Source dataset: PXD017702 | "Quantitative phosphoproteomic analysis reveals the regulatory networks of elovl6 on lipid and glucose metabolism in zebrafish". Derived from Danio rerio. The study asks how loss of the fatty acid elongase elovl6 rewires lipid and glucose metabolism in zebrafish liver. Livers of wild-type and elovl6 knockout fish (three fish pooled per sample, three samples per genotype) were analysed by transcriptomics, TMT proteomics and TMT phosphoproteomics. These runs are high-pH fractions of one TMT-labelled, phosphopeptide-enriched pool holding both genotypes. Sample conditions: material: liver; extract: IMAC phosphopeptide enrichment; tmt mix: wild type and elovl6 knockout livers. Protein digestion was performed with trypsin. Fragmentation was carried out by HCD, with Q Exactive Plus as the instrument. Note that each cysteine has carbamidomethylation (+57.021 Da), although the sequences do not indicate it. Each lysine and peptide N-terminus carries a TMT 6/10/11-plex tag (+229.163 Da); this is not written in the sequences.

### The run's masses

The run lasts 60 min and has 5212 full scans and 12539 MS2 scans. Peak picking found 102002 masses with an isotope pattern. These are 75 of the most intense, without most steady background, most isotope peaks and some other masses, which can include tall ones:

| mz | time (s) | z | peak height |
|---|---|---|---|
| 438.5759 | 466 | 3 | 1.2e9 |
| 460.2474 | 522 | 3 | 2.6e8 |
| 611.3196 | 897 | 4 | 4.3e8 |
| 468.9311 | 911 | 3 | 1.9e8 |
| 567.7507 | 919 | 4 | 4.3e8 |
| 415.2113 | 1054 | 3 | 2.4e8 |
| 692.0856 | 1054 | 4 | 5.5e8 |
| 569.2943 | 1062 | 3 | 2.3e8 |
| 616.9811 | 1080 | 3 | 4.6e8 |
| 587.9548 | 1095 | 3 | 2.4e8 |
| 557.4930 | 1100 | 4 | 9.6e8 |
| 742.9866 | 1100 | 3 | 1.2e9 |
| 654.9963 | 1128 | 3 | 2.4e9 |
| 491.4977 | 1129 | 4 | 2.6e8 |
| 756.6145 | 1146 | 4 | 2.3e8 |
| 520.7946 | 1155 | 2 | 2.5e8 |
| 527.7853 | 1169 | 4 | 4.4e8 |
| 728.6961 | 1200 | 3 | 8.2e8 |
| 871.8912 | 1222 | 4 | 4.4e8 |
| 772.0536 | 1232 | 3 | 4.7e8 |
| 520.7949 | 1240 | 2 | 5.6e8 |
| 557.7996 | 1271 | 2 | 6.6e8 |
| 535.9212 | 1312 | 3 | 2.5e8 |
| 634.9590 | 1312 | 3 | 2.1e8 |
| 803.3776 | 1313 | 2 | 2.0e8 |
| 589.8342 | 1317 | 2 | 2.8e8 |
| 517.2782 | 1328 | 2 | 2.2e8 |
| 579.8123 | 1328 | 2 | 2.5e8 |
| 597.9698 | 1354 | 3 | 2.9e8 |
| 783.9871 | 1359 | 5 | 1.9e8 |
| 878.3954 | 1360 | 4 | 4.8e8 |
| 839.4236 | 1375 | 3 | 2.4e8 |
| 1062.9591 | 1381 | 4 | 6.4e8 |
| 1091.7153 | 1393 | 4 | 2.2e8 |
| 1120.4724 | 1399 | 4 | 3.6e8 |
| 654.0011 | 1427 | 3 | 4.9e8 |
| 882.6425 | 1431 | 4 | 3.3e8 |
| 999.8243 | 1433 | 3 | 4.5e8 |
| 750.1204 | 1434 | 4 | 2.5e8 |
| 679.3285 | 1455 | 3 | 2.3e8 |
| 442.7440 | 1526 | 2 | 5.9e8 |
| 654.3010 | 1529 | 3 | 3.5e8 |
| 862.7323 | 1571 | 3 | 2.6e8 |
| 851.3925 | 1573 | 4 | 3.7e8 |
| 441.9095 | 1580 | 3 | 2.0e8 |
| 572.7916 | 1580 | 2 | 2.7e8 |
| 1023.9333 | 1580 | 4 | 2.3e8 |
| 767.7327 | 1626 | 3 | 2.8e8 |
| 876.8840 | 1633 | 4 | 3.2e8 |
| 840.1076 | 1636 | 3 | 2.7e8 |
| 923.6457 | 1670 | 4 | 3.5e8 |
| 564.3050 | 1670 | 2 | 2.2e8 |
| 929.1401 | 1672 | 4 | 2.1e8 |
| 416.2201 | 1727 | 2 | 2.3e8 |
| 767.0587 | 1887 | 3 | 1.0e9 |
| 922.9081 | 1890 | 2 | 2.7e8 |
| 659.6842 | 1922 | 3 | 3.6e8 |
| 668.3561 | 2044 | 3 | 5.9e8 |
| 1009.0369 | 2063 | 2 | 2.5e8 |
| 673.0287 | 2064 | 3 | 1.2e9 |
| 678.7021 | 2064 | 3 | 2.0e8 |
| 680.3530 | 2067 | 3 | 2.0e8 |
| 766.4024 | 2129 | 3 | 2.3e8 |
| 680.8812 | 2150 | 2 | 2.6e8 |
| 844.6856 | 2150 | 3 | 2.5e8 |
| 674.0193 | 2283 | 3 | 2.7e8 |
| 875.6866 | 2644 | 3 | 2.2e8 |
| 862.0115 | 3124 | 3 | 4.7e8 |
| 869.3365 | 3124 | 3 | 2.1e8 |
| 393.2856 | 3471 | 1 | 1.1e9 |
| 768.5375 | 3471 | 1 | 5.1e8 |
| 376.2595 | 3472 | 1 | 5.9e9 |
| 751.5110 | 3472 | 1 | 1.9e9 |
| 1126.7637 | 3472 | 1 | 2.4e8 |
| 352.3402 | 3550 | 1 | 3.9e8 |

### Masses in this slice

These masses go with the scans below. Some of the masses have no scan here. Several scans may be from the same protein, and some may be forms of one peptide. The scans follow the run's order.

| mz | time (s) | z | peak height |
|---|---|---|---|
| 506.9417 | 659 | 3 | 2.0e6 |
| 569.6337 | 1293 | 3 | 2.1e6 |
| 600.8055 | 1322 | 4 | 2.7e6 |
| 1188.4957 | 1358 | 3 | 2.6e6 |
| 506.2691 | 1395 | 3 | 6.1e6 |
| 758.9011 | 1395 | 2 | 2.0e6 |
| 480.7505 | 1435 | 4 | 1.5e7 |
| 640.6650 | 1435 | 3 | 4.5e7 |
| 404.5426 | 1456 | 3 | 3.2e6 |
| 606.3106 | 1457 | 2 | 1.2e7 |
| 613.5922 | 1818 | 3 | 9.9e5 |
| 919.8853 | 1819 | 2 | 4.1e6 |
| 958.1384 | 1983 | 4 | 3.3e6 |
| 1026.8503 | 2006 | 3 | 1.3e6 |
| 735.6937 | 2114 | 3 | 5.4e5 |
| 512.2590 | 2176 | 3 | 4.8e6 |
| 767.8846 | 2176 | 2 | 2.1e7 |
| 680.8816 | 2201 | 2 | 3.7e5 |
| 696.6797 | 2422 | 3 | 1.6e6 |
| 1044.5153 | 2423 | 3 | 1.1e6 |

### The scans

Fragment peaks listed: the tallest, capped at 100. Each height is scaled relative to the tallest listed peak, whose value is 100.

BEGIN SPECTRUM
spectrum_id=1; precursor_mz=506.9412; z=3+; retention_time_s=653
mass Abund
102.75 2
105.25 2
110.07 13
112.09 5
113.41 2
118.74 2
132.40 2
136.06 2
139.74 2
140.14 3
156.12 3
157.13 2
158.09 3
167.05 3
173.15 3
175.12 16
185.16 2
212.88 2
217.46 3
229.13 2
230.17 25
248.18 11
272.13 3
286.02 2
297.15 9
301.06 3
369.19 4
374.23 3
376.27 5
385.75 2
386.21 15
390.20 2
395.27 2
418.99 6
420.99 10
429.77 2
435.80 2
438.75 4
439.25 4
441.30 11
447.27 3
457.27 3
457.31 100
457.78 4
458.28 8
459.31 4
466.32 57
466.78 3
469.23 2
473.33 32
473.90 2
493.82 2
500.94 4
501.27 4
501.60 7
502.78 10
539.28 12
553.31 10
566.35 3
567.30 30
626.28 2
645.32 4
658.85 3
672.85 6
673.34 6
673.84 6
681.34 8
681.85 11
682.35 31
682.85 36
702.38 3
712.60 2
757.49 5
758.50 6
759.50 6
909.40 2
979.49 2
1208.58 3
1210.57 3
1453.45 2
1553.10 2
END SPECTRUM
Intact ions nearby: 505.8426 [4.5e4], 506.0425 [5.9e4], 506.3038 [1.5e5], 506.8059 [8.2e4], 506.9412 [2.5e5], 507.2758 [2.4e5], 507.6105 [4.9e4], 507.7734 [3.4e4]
Assignments: y1 (175.12) | y3 (386.21) | b1 (390.20) | b2^2 (374.23) | b3^2 (438.75) | b4^2 (502.78) | b5^2 (567.30) | b7^2 (672.85) | y1-NH3 (158.09) | y2-NH3 (272.13) | y3-NH3 (369.19) | y5-NH3 (626.28) | precursor-H2O^3 (500.94) | precursor-NH3^3 (501.27) | imm(R-NH3) (112.09) | whole tag (230.17) | b3^2+i (439.25) | precursor-NH3^3+i (501.60) | b7^2+i (673.34)
Best candidate: CKEQEPNR [near certain]

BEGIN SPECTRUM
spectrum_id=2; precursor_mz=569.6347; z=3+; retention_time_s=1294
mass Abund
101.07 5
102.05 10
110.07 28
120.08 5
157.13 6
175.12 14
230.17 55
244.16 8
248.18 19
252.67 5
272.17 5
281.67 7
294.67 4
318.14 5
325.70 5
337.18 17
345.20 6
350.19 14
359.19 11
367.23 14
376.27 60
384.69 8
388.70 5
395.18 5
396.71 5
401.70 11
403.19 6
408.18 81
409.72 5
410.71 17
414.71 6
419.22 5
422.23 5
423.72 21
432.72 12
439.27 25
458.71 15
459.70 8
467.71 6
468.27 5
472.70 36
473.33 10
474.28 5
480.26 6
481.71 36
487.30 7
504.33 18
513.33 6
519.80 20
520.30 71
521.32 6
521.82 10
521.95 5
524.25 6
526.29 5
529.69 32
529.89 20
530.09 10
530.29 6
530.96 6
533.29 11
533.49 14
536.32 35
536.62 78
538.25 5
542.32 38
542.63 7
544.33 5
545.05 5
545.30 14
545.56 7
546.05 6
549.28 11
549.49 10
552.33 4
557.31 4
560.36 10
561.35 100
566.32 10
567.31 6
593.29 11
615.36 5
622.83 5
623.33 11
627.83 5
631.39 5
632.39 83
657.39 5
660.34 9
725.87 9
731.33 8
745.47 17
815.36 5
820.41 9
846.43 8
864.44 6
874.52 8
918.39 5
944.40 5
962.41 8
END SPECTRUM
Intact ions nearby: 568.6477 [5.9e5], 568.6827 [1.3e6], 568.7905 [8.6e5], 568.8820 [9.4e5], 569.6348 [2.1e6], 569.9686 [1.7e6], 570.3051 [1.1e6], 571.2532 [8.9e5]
Assignments: y1 (376.27) | y2 (504.33) | y2^2 (252.67) | y3 (561.35) | y4 (632.39) | y5 (745.47) | y6 (874.52) | b1 (367.23) | b2 (468.27) | b3^2 (318.14) | b6 (962.41) | b6^2 (481.71) | b7^2 (538.25) | y2-NH3 (487.30) | y2-NH3^2 (244.16) | y3-NH3 (544.33) | y4-NH3 (615.36) | b5-H2O (815.36) | b5-H2O^2 (408.18) | b6-H3PO4 (864.44) | b6-H2O (944.40) | b6-H3PO4^2 (432.72) | b6-H2O^2 (472.70) | imm(Q) (101.07) | imm(E) (102.05) | imm(H) (110.07) | whole tag (230.17)
Best candidate: HTS(ph)PTEIAGQK [near certain]

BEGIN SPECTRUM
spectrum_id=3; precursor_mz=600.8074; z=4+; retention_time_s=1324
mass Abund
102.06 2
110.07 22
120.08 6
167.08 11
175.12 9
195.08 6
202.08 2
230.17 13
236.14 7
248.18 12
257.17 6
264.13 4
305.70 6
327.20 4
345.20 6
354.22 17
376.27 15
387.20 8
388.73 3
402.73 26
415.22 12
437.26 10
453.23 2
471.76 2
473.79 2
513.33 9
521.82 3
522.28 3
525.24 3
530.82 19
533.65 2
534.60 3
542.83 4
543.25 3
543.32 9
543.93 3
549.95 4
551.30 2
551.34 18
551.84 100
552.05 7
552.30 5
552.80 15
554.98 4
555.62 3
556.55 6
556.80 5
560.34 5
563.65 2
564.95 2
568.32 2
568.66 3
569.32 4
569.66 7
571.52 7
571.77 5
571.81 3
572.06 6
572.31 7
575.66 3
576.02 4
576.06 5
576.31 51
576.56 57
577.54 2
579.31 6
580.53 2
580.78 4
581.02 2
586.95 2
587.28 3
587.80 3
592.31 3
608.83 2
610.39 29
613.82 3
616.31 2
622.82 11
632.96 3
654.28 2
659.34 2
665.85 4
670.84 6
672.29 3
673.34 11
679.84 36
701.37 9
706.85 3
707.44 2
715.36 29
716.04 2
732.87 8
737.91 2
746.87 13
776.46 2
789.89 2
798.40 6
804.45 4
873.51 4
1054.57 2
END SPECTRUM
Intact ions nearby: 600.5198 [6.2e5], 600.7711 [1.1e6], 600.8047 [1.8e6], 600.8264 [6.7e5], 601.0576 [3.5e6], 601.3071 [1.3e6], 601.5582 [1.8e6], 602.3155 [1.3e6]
Assignments: y1 (376.27) | y2 (513.33) | y2^2 (257.17) | y3 (610.39) | y3^2 (305.70) | y4 (707.44) | y4^2 (354.22) | b6^2 (415.22) | b7^2 (471.76) | b8^2 (522.28) | b9^2 (579.31) | b10^2 (622.82) | b11^2 (679.84) | b12^2 (715.36) | y5-H3PO4 (776.46) | y5-H3PO4^2 (388.73) | y6-H3PO4 (873.51) | y6-H3PO4^2 (437.26) | b10-H2O^2 (613.82) | b11-H2O^2 (670.84) | b12-NH3^2 (706.85) | b14-H3PO4^2 (798.40) | precursor-H3PO4^4 (576.31) | imm(H) (110.07) | whole tag (230.17) | precursor-H3PO4^4+i (576.56)
Best candidate: SRPGSDLTNSNAPS(ph)PPHK [near certain]

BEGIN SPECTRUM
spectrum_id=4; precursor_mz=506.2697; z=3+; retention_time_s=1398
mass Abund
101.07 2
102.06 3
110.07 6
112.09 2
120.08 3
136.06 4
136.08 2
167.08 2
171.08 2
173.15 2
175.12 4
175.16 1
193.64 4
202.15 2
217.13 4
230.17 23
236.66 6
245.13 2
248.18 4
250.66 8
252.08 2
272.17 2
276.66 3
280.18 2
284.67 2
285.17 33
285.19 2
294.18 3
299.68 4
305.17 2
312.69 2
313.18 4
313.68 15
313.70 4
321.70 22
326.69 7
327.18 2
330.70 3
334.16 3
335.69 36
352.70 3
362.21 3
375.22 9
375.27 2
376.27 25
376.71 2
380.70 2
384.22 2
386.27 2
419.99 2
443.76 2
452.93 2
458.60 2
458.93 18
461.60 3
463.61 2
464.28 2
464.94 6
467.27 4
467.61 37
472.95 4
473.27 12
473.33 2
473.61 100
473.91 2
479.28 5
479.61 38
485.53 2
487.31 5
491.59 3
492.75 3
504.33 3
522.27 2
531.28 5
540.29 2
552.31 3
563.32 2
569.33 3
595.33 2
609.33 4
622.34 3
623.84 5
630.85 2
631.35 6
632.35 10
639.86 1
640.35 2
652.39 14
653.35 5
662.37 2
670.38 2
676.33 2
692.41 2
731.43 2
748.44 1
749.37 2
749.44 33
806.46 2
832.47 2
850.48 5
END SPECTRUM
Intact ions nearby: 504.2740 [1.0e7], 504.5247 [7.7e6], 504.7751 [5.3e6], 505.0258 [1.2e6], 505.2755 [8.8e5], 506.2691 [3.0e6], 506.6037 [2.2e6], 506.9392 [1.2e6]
Assignments: y1 (376.27) | y3 (652.39) | y4 (749.44) | y4^2 (375.22) | y5 (850.48) | b1 (386.27) | b1^2 (193.64) | b2^2 (250.66) | b3^2 (334.16) | y2-H2O (487.31) | y4-H2O (731.43) | y5-H2O (832.47) | b3-H3PO4 (569.33) | b3-H3PO4^2 (285.17) | b4-H3PO4 (670.38) | b4-H3PO4^2 (335.69) | b5-H3PO4^2 (384.22) | b7-H3PO4^2 (522.27) | precursor-H3PO4^3 (473.61) | int. PF-CO (217.13) | int. PF (245.13) | imm(E) (102.06) | imm(R-NH3) (112.09) | imm(F) (120.08) | whole tag (230.17)
Best candidate: RNS(ph)TPFEK [near certain]

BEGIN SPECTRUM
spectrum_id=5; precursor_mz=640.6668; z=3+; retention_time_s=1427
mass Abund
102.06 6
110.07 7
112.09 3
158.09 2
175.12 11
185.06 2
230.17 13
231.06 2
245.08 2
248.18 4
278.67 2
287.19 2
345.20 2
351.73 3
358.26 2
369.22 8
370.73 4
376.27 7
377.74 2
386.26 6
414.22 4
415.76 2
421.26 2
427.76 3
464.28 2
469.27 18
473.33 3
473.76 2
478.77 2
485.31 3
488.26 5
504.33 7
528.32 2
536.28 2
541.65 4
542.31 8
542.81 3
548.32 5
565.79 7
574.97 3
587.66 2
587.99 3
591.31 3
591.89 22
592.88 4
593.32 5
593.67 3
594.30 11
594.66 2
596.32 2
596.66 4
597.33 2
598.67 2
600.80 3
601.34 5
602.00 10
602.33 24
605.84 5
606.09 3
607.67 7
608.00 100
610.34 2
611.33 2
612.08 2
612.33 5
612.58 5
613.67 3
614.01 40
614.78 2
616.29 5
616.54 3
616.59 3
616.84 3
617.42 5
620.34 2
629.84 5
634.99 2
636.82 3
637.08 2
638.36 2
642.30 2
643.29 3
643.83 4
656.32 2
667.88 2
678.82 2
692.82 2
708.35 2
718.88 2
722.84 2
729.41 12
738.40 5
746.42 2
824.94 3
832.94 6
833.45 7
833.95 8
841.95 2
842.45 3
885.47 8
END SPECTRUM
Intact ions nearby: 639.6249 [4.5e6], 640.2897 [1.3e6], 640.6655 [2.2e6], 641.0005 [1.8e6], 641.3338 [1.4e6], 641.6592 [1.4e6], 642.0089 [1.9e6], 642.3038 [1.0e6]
Assignments: y1 (175.12) | y4 (488.26) | y5 (601.34) | y6 (738.40) | y7 (885.47) | b1 (287.19) | b2 (386.26) | b5^2 (370.73) | b6^2 (427.76) | y1-NH3 (158.09) | y12-H3PO4^2 (718.88) | b7-H3PO4^2 (469.27) | b8-H3PO4^2 (542.81) | b9-H3PO4^2 (611.33) | b10-H3PO4^2 (667.88) | b10-NH3^2 (708.35) | a2 (358.26) | precursor-H3PO4^3 (608.00) | precursor-NH3^3 (634.99) | imm(H) (110.07) | imm(R-NH3) (112.09) | whole tag (230.17)
Best candidate: GVPTRNT(ph)FHLGQQR [very likely]

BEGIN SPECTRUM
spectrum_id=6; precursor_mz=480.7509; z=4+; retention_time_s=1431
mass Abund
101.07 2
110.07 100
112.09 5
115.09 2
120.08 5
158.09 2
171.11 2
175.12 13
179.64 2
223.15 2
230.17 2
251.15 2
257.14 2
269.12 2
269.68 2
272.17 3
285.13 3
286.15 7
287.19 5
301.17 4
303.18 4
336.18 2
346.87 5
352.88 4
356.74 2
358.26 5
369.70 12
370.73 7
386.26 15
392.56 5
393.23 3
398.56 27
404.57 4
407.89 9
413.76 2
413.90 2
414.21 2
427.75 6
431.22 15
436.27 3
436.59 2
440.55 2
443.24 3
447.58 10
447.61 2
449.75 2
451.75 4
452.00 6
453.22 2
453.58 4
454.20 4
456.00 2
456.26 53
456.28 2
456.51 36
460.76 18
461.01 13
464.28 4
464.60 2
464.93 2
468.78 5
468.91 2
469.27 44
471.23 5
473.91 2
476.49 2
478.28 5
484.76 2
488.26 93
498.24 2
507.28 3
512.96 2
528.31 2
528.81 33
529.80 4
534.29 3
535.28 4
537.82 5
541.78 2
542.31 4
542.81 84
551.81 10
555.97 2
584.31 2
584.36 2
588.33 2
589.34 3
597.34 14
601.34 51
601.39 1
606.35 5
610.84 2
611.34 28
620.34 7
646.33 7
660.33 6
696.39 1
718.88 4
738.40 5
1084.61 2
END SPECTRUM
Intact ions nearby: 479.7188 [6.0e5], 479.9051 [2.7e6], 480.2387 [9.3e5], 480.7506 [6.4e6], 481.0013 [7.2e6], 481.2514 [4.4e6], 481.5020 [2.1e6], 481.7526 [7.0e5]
Same neutral mass as scan 5, at another charge and at about the same time. Shared peaks include that scan's b1, b2, b5^2, b6^2, y1, y4, y5 and y6.
Assignments: y1 (175.12) | y2 (303.18) | y4 (488.26) | y5 (601.34) | y5^2 (301.17) | y6 (738.40) | y6^2 (369.70) | y7^2 (443.24) | b1 (287.19) | b2 (386.26) | b4 (584.36) | b5^2 (370.73) | b6^2 (427.75) | b9^2 (660.33) | b9^3 (440.55) | y1-NH3 (158.09) | y2-NH3 (286.15) | y3-NH3 (414.21) | y4-NH3 (471.23) | y5-NH3 (584.31) | y8-H3PO4^2 (484.76) | y9-H3PO4^2 (541.78) | y12-H3PO4^2 (718.88) | b7-H3PO4^2 (469.27) | b8-H3PO4 (1084.61) | b8-H3PO4^2 (542.81) | b9-H3PO4^2 (611.34) | b11-H3PO4^2 (696.39) | a2 (358.26) | precursor-H3PO4^4 (456.26) | precursor-NH3^4 (476.49) | int. LG (171.11) | int. HL-CO (223.15) | int. HL (251.15) | int. FH-CO (257.14) | int. FH (285.13) | imm(Q) (101.07) | imm(H) (110.07) | imm(R-NH3) (112.09) | imm(F) (120.08) | whole tag (230.17) | precursor-H3PO4^4+i (456.51)
Best candidate: GVPTRNT(ph)FHLGQQR [near certain]

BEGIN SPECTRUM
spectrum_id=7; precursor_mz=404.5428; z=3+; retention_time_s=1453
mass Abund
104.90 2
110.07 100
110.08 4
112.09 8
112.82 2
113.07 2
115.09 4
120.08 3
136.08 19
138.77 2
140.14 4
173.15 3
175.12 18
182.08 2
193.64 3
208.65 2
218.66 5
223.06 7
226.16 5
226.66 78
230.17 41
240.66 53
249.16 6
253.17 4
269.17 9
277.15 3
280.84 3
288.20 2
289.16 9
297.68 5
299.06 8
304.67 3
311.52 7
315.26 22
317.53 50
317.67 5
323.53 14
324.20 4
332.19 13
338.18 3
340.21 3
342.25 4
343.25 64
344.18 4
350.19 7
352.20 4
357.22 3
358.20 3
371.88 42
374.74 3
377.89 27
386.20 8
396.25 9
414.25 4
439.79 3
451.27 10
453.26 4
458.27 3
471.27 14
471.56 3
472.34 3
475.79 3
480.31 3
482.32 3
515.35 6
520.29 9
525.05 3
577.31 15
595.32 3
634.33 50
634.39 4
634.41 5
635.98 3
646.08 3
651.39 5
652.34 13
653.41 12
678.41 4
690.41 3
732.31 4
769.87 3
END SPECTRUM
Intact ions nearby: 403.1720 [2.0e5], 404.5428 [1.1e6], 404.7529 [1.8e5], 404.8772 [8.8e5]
Assignments: y1 (182.08) | y2 (338.18) | y3 (451.27) | y6 (732.31) | b1 (343.25) | b2 (480.31) | b2^2 (240.66) | b3^2 (269.17) | b4^2 (297.68) | y4-H3PO4 (520.29) | y5-H3PO4 (577.31) | y5-H3PO4^2 (289.16) | y6-H3PO4 (634.33) | y6-H3PO4^2 (317.67) | y7-H3PO4^2 (386.20) | b5-H3PO4^2 (332.19) | a1 (315.26) | precursor-H3PO4^3 (371.88) | imm(H) (110.07) | imm(R-NH3) (112.09) | imm(Y) (136.08) | whole tag (230.17)
Best candidate: IHGGS(ph)LRY [near certain]

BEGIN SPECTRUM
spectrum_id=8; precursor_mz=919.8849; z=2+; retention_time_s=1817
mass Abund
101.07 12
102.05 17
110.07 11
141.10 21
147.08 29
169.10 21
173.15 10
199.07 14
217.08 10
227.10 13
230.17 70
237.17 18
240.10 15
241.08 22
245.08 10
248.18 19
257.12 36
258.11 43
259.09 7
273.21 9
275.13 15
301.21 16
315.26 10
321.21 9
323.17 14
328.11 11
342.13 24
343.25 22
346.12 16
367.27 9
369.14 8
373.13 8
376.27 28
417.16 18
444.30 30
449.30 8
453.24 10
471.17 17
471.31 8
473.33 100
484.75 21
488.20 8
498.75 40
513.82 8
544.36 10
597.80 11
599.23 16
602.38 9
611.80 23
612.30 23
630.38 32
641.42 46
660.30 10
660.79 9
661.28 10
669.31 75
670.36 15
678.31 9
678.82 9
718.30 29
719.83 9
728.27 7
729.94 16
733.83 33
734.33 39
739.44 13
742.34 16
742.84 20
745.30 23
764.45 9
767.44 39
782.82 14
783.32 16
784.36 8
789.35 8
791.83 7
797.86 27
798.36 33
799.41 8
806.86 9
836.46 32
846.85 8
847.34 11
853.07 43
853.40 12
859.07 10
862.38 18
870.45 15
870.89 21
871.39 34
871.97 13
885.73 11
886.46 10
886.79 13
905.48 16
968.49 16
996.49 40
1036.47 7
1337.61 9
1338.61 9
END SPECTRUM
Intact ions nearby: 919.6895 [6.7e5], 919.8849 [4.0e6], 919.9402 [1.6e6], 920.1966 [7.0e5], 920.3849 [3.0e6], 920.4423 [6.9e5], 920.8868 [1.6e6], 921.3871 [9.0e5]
Assignments: y1 (147.08) | y2 (275.13) | y6 (745.30) | b1 (343.25) | b2 (444.30) | b3 (630.38) | b4 (767.44) | b9^2 (718.30) | b10^2 (782.82) | b11^2 (846.85) | y2-H2O (257.12) | y2-NH3 (258.11) | y6-NH3 (728.27) | b5-H3PO4 (836.46) | b6-H3PO4 (996.49) | b6-H3PO4^2 (498.75) | b8-H3PO4^2 (611.80) | b9-H3PO4 (1337.61) | b9-H3PO4^2 (669.31) | b10-H3PO4^2 (733.83) | b11-H3PO4^2 (797.86) | a1 (315.26) | a3 (602.38) | a4 (739.44) | precursor-H3PO4^2 (870.89) | int. PED (342.13) | int. DEQ (373.13) | int. PEDE (471.17) | int. PEDEQ (599.23) | imm(Q) (101.07) | imm(E) (102.05) | imm(H) (110.07) | whole tag (230.17) | b8-H3PO4^2+i (612.30) | b10-H3PO4^2+i (734.33) | b10^2+i (783.32) | b11-H3PO4^2+i (798.36) | precursor-H3PO4^2+i (871.39) | b9-H3PO4+i (1338.61)
Best candidate: LTWHS(ph)CPEDEQQ [near certain]

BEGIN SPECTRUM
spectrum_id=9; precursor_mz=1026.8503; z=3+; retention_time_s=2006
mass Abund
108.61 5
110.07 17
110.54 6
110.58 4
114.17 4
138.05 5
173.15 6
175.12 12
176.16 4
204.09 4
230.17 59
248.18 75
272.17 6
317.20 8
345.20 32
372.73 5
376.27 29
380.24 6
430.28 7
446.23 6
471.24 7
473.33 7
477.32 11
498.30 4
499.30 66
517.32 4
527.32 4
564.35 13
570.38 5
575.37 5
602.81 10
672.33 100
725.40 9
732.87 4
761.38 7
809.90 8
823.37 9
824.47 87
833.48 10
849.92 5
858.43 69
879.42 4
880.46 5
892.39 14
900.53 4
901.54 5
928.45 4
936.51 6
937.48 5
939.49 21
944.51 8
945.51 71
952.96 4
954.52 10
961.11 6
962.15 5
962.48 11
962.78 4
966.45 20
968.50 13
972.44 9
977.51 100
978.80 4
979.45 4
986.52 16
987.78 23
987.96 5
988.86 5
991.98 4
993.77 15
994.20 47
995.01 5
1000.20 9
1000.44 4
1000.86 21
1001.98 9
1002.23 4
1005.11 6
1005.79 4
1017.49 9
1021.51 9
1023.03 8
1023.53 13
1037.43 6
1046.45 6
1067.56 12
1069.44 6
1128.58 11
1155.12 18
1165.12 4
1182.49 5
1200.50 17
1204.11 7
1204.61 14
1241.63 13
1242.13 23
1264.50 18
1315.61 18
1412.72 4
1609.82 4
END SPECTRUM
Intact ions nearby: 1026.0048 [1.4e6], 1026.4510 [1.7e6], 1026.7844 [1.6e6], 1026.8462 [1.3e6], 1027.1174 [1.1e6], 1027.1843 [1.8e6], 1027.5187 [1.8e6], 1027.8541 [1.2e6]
Assignments: y1 (175.12) | y4 (446.23) | y6 (672.33) | y13 (1315.61) | y15^2 (880.46) | y18^2 (1023.03) | y20^2 (1128.58) | y22^2 (1241.63) | b1 (317.20) | b2 (430.28) | b5 (823.37) | b19^2 (1204.11) | b3-H3PO4 (499.30) | b5-H3PO4 (725.40) | b12-H3PO4^2 (833.48) | b19-H3PO4^2 (1155.12) | precursor-H3PO4^3 (994.20) | whole tag (230.17) | y18^2+i (1023.53) | b19^2+i (1204.61) | y22^2+i (1242.13)
Best candidate: SLS(ph)PEPNTAISKPTAGTTDPEEAAR [very likely]

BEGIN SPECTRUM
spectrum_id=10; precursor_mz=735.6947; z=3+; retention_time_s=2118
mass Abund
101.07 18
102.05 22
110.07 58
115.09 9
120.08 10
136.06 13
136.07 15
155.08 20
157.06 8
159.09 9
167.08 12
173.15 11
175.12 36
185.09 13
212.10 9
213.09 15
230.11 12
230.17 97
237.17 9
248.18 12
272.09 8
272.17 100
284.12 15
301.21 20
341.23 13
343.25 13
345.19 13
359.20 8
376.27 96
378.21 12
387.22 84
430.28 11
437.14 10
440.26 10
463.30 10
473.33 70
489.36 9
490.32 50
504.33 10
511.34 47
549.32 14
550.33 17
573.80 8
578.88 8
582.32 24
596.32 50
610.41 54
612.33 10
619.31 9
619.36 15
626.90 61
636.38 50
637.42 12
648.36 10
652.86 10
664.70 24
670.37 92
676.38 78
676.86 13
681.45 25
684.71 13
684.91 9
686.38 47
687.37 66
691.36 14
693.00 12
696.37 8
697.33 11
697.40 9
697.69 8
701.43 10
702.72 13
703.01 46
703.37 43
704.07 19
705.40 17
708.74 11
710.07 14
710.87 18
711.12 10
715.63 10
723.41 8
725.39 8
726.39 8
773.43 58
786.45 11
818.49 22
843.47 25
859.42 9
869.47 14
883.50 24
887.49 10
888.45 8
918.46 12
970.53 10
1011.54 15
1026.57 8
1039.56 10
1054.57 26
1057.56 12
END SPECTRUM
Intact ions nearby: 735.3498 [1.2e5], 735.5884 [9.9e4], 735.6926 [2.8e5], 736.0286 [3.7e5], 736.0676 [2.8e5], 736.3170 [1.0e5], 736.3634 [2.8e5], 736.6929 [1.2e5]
Assignments: y1 (175.12) | y2 (272.17) | b1 (343.25) | b2 (430.28) | b6 (786.45) | b7 (843.47) | b9 (1054.57) | b10^2 (596.32) | b11^2 (652.86) | y4-H3PO4 (440.26) | y6-H3PO4 (636.38) | b5-H2O (697.40) | b12-H3PO4^2 (687.37) | b16-H3PO4^2 (918.46) | a9 (1026.57) | imm(H) (110.07) | whole tag (230.17)
Best candidate: LSPTSAGPNHLS(ph)PVVS(ph)PR [near certain]

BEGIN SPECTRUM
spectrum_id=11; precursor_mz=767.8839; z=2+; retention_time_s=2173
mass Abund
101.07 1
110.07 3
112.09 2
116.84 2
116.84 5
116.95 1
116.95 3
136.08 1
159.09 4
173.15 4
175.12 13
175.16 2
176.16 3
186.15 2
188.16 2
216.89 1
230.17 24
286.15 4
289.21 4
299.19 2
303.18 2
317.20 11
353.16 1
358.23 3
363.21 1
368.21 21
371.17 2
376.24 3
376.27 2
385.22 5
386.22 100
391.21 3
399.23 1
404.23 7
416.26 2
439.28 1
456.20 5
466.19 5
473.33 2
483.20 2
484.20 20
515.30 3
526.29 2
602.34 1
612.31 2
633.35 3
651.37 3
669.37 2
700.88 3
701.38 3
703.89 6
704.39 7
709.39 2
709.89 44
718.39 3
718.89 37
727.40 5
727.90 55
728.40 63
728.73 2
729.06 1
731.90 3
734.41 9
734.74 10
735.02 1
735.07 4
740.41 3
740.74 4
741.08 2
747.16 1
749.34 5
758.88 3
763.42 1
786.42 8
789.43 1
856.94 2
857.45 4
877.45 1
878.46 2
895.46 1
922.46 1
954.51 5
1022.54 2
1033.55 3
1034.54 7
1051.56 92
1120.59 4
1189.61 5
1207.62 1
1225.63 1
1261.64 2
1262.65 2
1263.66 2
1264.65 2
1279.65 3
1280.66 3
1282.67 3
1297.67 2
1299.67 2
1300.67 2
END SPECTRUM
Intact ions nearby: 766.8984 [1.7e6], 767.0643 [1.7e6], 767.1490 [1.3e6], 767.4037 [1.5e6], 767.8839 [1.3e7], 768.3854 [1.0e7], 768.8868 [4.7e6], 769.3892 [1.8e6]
Assignments: y1 (175.12) | y2 (303.18) | y3 (416.26) | y4 (602.34) | y6 (786.42) | y8 (954.51) | y9 (1051.56) | y9^2 (526.29) | b1 (317.20) | b2 (484.20) | b5 (749.34) | y2-NH3 (286.15) | y3-NH3 (399.23) | y9-H2O (1033.55) | y9-NH3 (1034.54) | y10-H3PO4 (1120.59) | b2-H3PO4 (386.22) | b2-H2O (466.19) | b5-H3PO4 (651.37) | a1 (289.21) | a2 (456.20) | precursor-H3PO4^2 (718.89) | precursor-H2O^2 (758.88) | int. PSW-H2O (353.16) | int. PSW (371.17) | int. PSWLQ (612.31) | imm(Q) (101.07) | imm(R-NH3) (112.09) | imm(W) (159.09) | whole tag (230.17)
Best candidate: SS(ph)PPAPSWLQR [near certain]

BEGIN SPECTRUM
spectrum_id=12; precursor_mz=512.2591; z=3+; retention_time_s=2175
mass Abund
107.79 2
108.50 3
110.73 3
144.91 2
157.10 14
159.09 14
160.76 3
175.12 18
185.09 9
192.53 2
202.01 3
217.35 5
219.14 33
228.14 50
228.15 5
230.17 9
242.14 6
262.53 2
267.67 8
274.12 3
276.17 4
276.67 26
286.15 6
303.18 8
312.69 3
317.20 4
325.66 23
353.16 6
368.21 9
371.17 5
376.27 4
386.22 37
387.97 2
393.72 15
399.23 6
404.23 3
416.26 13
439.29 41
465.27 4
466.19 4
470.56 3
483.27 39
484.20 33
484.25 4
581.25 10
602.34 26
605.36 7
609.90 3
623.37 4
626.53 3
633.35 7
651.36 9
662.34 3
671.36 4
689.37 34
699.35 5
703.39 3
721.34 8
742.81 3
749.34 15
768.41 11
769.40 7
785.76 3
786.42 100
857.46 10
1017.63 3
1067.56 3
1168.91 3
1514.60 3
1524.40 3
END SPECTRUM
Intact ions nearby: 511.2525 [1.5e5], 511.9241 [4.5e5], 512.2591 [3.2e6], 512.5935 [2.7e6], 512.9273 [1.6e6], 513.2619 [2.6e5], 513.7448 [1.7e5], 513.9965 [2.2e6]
The same neutral mass as scan 11, in a different charge state and at about the same time. Shared peaks include scan 11's b1, b2, b5, y1, y2, y3, y4 and y6.
Assignments: y1 (175.12) | y2 (303.18) | y3 (416.26) | y4 (602.34) | y5 (689.37) | y6 (786.42) | y6^2 (393.72) | y7 (857.46) | b1 (317.20) | b2 (484.20) | b3 (581.25) | b5 (749.34) | y2-NH3 (286.15) | y3-NH3 (399.23) | y5-H2O (671.36) | y6-H2O (768.41) | y6-NH3 (769.40) | b2-H3PO4 (386.22) | b2-H2O (466.19) | b3-H3PO4 (483.27) | b5-H3PO4 (651.36) | a5 (721.34) | int. PS-CO (157.10) | int. PS (185.09) | int. SW (274.12) | int. PSW-H2O (353.16) | int. PSW (371.17) | imm(W) (159.09) | whole tag (230.17)
Best candidate: SS(ph)PPAPSWLQR [near certain]

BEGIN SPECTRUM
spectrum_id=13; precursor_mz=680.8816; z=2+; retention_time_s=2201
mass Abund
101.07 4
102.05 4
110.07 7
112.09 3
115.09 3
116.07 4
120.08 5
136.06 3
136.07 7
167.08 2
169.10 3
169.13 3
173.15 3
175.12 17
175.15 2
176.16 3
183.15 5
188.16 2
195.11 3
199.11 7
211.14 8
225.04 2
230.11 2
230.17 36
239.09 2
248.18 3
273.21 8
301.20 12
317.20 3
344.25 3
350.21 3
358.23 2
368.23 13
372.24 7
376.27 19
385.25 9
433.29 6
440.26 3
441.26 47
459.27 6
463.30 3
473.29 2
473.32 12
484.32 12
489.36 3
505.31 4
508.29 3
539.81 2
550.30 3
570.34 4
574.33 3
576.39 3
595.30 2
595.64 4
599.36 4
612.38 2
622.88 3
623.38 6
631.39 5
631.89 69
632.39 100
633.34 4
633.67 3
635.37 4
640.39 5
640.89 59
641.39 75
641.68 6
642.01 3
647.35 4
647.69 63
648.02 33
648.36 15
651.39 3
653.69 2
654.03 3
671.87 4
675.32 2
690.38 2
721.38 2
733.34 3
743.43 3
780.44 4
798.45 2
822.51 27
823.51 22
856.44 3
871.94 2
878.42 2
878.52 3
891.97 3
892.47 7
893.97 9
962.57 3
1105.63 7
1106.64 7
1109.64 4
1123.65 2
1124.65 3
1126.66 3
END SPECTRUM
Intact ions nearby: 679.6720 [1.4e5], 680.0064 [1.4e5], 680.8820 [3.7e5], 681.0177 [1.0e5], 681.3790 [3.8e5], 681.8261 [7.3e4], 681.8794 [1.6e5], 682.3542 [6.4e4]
Assignments: y1 (175.12) | y3 (385.25) | y4 (484.32) | y5 (612.38) | y7 (822.51) | b1 (301.20) | b2 (372.24) | y3-NH3 (368.23) | y9-H3PO4 (962.57) | b3-H3PO4 (441.26) | b5-H3PO4 (651.39) | b7-H3PO4 (878.52) | a1 (273.21) | a2 (344.25) | precursor-H3PO4^2 (631.89) | precursor-H2O^2 (671.87) | imm(Q) (101.07) | imm(R-NH3) (112.09) | whole tag (230.17) | precursor-H3PO4^2+i (632.39)
Best candidate: AAS(ph)PIQVPLR [near certain]

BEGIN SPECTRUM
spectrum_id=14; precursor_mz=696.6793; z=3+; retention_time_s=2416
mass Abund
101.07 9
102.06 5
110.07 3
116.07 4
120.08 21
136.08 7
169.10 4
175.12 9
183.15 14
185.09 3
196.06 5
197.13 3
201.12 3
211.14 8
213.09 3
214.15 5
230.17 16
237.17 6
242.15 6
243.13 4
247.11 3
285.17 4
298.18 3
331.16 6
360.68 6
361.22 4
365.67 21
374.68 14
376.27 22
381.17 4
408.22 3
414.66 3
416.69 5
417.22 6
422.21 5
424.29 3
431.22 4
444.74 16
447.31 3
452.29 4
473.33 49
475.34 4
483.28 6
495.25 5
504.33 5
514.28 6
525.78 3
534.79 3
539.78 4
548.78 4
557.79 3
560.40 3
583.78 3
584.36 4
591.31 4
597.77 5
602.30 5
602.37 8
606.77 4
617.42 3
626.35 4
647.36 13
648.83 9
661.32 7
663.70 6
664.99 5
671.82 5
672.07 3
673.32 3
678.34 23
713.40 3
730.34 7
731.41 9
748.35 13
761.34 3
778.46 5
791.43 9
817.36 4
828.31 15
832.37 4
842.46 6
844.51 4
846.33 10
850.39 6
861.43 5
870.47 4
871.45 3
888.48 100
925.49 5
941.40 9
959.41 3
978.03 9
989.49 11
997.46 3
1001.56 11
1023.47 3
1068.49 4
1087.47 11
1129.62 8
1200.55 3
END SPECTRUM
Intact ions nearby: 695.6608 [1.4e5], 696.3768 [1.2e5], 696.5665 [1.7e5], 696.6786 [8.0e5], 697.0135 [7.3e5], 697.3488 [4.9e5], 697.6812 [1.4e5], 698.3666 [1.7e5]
Assignments: y1 (175.12) | y3 (361.22) | y5 (591.31) | y6 (678.34) | y7 (791.43) | y8 (888.48) | y8^2 (444.74) | y9 (1001.56) | y10 (1129.62) | b5 (846.33) | b6 (959.41) | b7 (1087.47) | b8 (1200.55) | y6-NH3^2 (331.16) | y8-H2O (870.47) | y8-NH3 (871.45) | b3-H3PO4 (514.28) | b4-H3PO4 (661.32) | b5-H3PO4 (748.35) | b5-H2O (828.31) | b6-H3PO4 (861.43) | b6-H2O (941.40) | b7-H3PO4 (989.49) | b7-CH4SO (1023.47) | int. PLS (298.18) | int. LQIP (452.29) | imm(Q) (101.07) | imm(E) (102.06) | whole tag (230.17)
Best candidate: S(ph)QSM(ox)SLQIPLSTESVR [toss-up] or SQS(ph)M(ox)SLQIPLSTESVR [toss-up]

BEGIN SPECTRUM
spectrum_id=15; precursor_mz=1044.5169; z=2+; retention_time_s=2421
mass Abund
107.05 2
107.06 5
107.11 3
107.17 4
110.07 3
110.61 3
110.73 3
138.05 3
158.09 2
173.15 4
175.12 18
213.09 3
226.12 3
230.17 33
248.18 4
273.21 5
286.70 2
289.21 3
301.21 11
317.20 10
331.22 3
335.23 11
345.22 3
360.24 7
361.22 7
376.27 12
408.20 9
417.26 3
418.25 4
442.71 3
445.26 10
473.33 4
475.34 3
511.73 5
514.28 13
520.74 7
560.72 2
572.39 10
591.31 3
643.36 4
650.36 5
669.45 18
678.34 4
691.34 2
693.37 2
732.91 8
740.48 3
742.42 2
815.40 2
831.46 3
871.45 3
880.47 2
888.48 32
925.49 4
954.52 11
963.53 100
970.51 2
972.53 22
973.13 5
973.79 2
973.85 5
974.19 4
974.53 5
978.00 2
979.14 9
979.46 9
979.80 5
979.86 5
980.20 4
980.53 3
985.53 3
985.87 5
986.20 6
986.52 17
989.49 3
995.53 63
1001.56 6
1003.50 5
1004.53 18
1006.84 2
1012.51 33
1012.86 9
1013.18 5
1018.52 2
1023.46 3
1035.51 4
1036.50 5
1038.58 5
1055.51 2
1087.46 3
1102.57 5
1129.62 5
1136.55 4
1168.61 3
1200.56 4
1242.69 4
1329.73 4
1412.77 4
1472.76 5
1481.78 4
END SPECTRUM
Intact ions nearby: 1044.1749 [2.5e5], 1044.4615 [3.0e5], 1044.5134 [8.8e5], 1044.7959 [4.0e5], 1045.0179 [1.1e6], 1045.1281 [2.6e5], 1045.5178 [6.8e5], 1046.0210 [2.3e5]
Assignments: y1 (175.12) | y3 (361.22) | y5 (591.31) | y6 (678.34) | y8 (888.48) | y9 (1001.56) | y10 (1129.62) | y11 (1242.69) | y12 (1329.73) | b1 (317.20) | b2 (445.26) | b7 (1087.46) | b8 (1200.56) | y1-NH3 (158.09) | y8-NH3 (871.45) | y13-CH4SO (1412.77) | b3-H3PO4 (514.28) | b7-H3PO4 (989.49) | b7-CH4SO (1023.46) | b8-H3PO4 (1102.57) | b8-CH4SO (1136.55) | a1 (289.21) | a2 (417.26) | precursor-H3PO4^2 (995.53) | precursor-CH4SO^2 (1012.51) | precursor-H2O^2 (1035.51) | whole tag (230.17)
Best candidate: SQS(ph)M(ox)SLQIPLSTESVR [near certain]

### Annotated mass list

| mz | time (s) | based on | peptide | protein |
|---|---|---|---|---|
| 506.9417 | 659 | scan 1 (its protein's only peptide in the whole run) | CKEQEPNR | pdcd11 (rests on one peptide) |
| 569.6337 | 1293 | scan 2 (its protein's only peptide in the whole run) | HTS(ph)PTEIAGQK | atg2a (rests on one peptide) |
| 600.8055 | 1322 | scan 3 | SRPGSDLTNSNAPS(ph)PPHK | mark2b |
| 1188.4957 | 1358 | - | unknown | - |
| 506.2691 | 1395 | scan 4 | RNS(ph)TPFEK | map7d1b |
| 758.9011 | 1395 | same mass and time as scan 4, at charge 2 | RNS(ph)TPFEK | map7d1b |
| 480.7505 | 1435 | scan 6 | GVPTRNT(ph)FHLGQQR | mark2b |
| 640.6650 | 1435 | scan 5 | GVPTRNT(ph)FHLGQQR | mark2b |
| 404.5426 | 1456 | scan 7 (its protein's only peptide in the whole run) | IHGGS(ph)LRY | ephb4b (rests on one peptide) |
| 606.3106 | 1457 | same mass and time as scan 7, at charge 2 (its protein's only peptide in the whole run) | IHGGS(ph)LRY | ephb4b (rests on one peptide) |
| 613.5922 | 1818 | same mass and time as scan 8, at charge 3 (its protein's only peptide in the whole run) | LTWHS(ph)CPEDEQQ | cbx3a (rests on one peptide) |
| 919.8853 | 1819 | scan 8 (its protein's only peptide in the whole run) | LTWHS(ph)CPEDEQQ | cbx3a (rests on one peptide) |
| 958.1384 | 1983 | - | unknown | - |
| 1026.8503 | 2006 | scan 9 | SLS(ph)PEPNTAISKPTAGTTDPEEAAR | map7d1b |
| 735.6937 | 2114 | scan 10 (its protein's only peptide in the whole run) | LSPTSAGPNHLS(ph)PVVS(ph)PR | larp6a (rests on one peptide) |
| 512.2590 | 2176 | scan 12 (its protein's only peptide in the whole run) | SS(ph)PPAPSWLQR | gpkow (rests on one peptide) |
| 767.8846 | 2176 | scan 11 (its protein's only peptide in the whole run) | SS(ph)PPAPSWLQR | gpkow (rests on one peptide) |
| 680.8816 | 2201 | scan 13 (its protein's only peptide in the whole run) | AAS(ph)PIQVPLR | bag3 (rests on one peptide) |
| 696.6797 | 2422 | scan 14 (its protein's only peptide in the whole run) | S(ph)QSM(ox)SLQIPLSTESVR (site uncertain) | ampd3a (rests on one peptide) |
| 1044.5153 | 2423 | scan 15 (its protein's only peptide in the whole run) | SQS(ph)M(ox)SLQIPLSTESVR | ampd3a (rests on one peptide) |

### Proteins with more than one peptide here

- Scans 3, 5 and 6: 2 peptides of MAP/microtubule affinity-regulating kinase 3 (mark2b, A0A8M3BAY8). These scans cover residues 375-392 and 566-579 of its 790 residues.
- Scans 4 and 9: 2 peptides of MAP7 domain-containing protein 1b isoform X1 (map7d1b, A0A8M2BL29). These scans cover residues 328-335 and 498-522 of its 770 residues.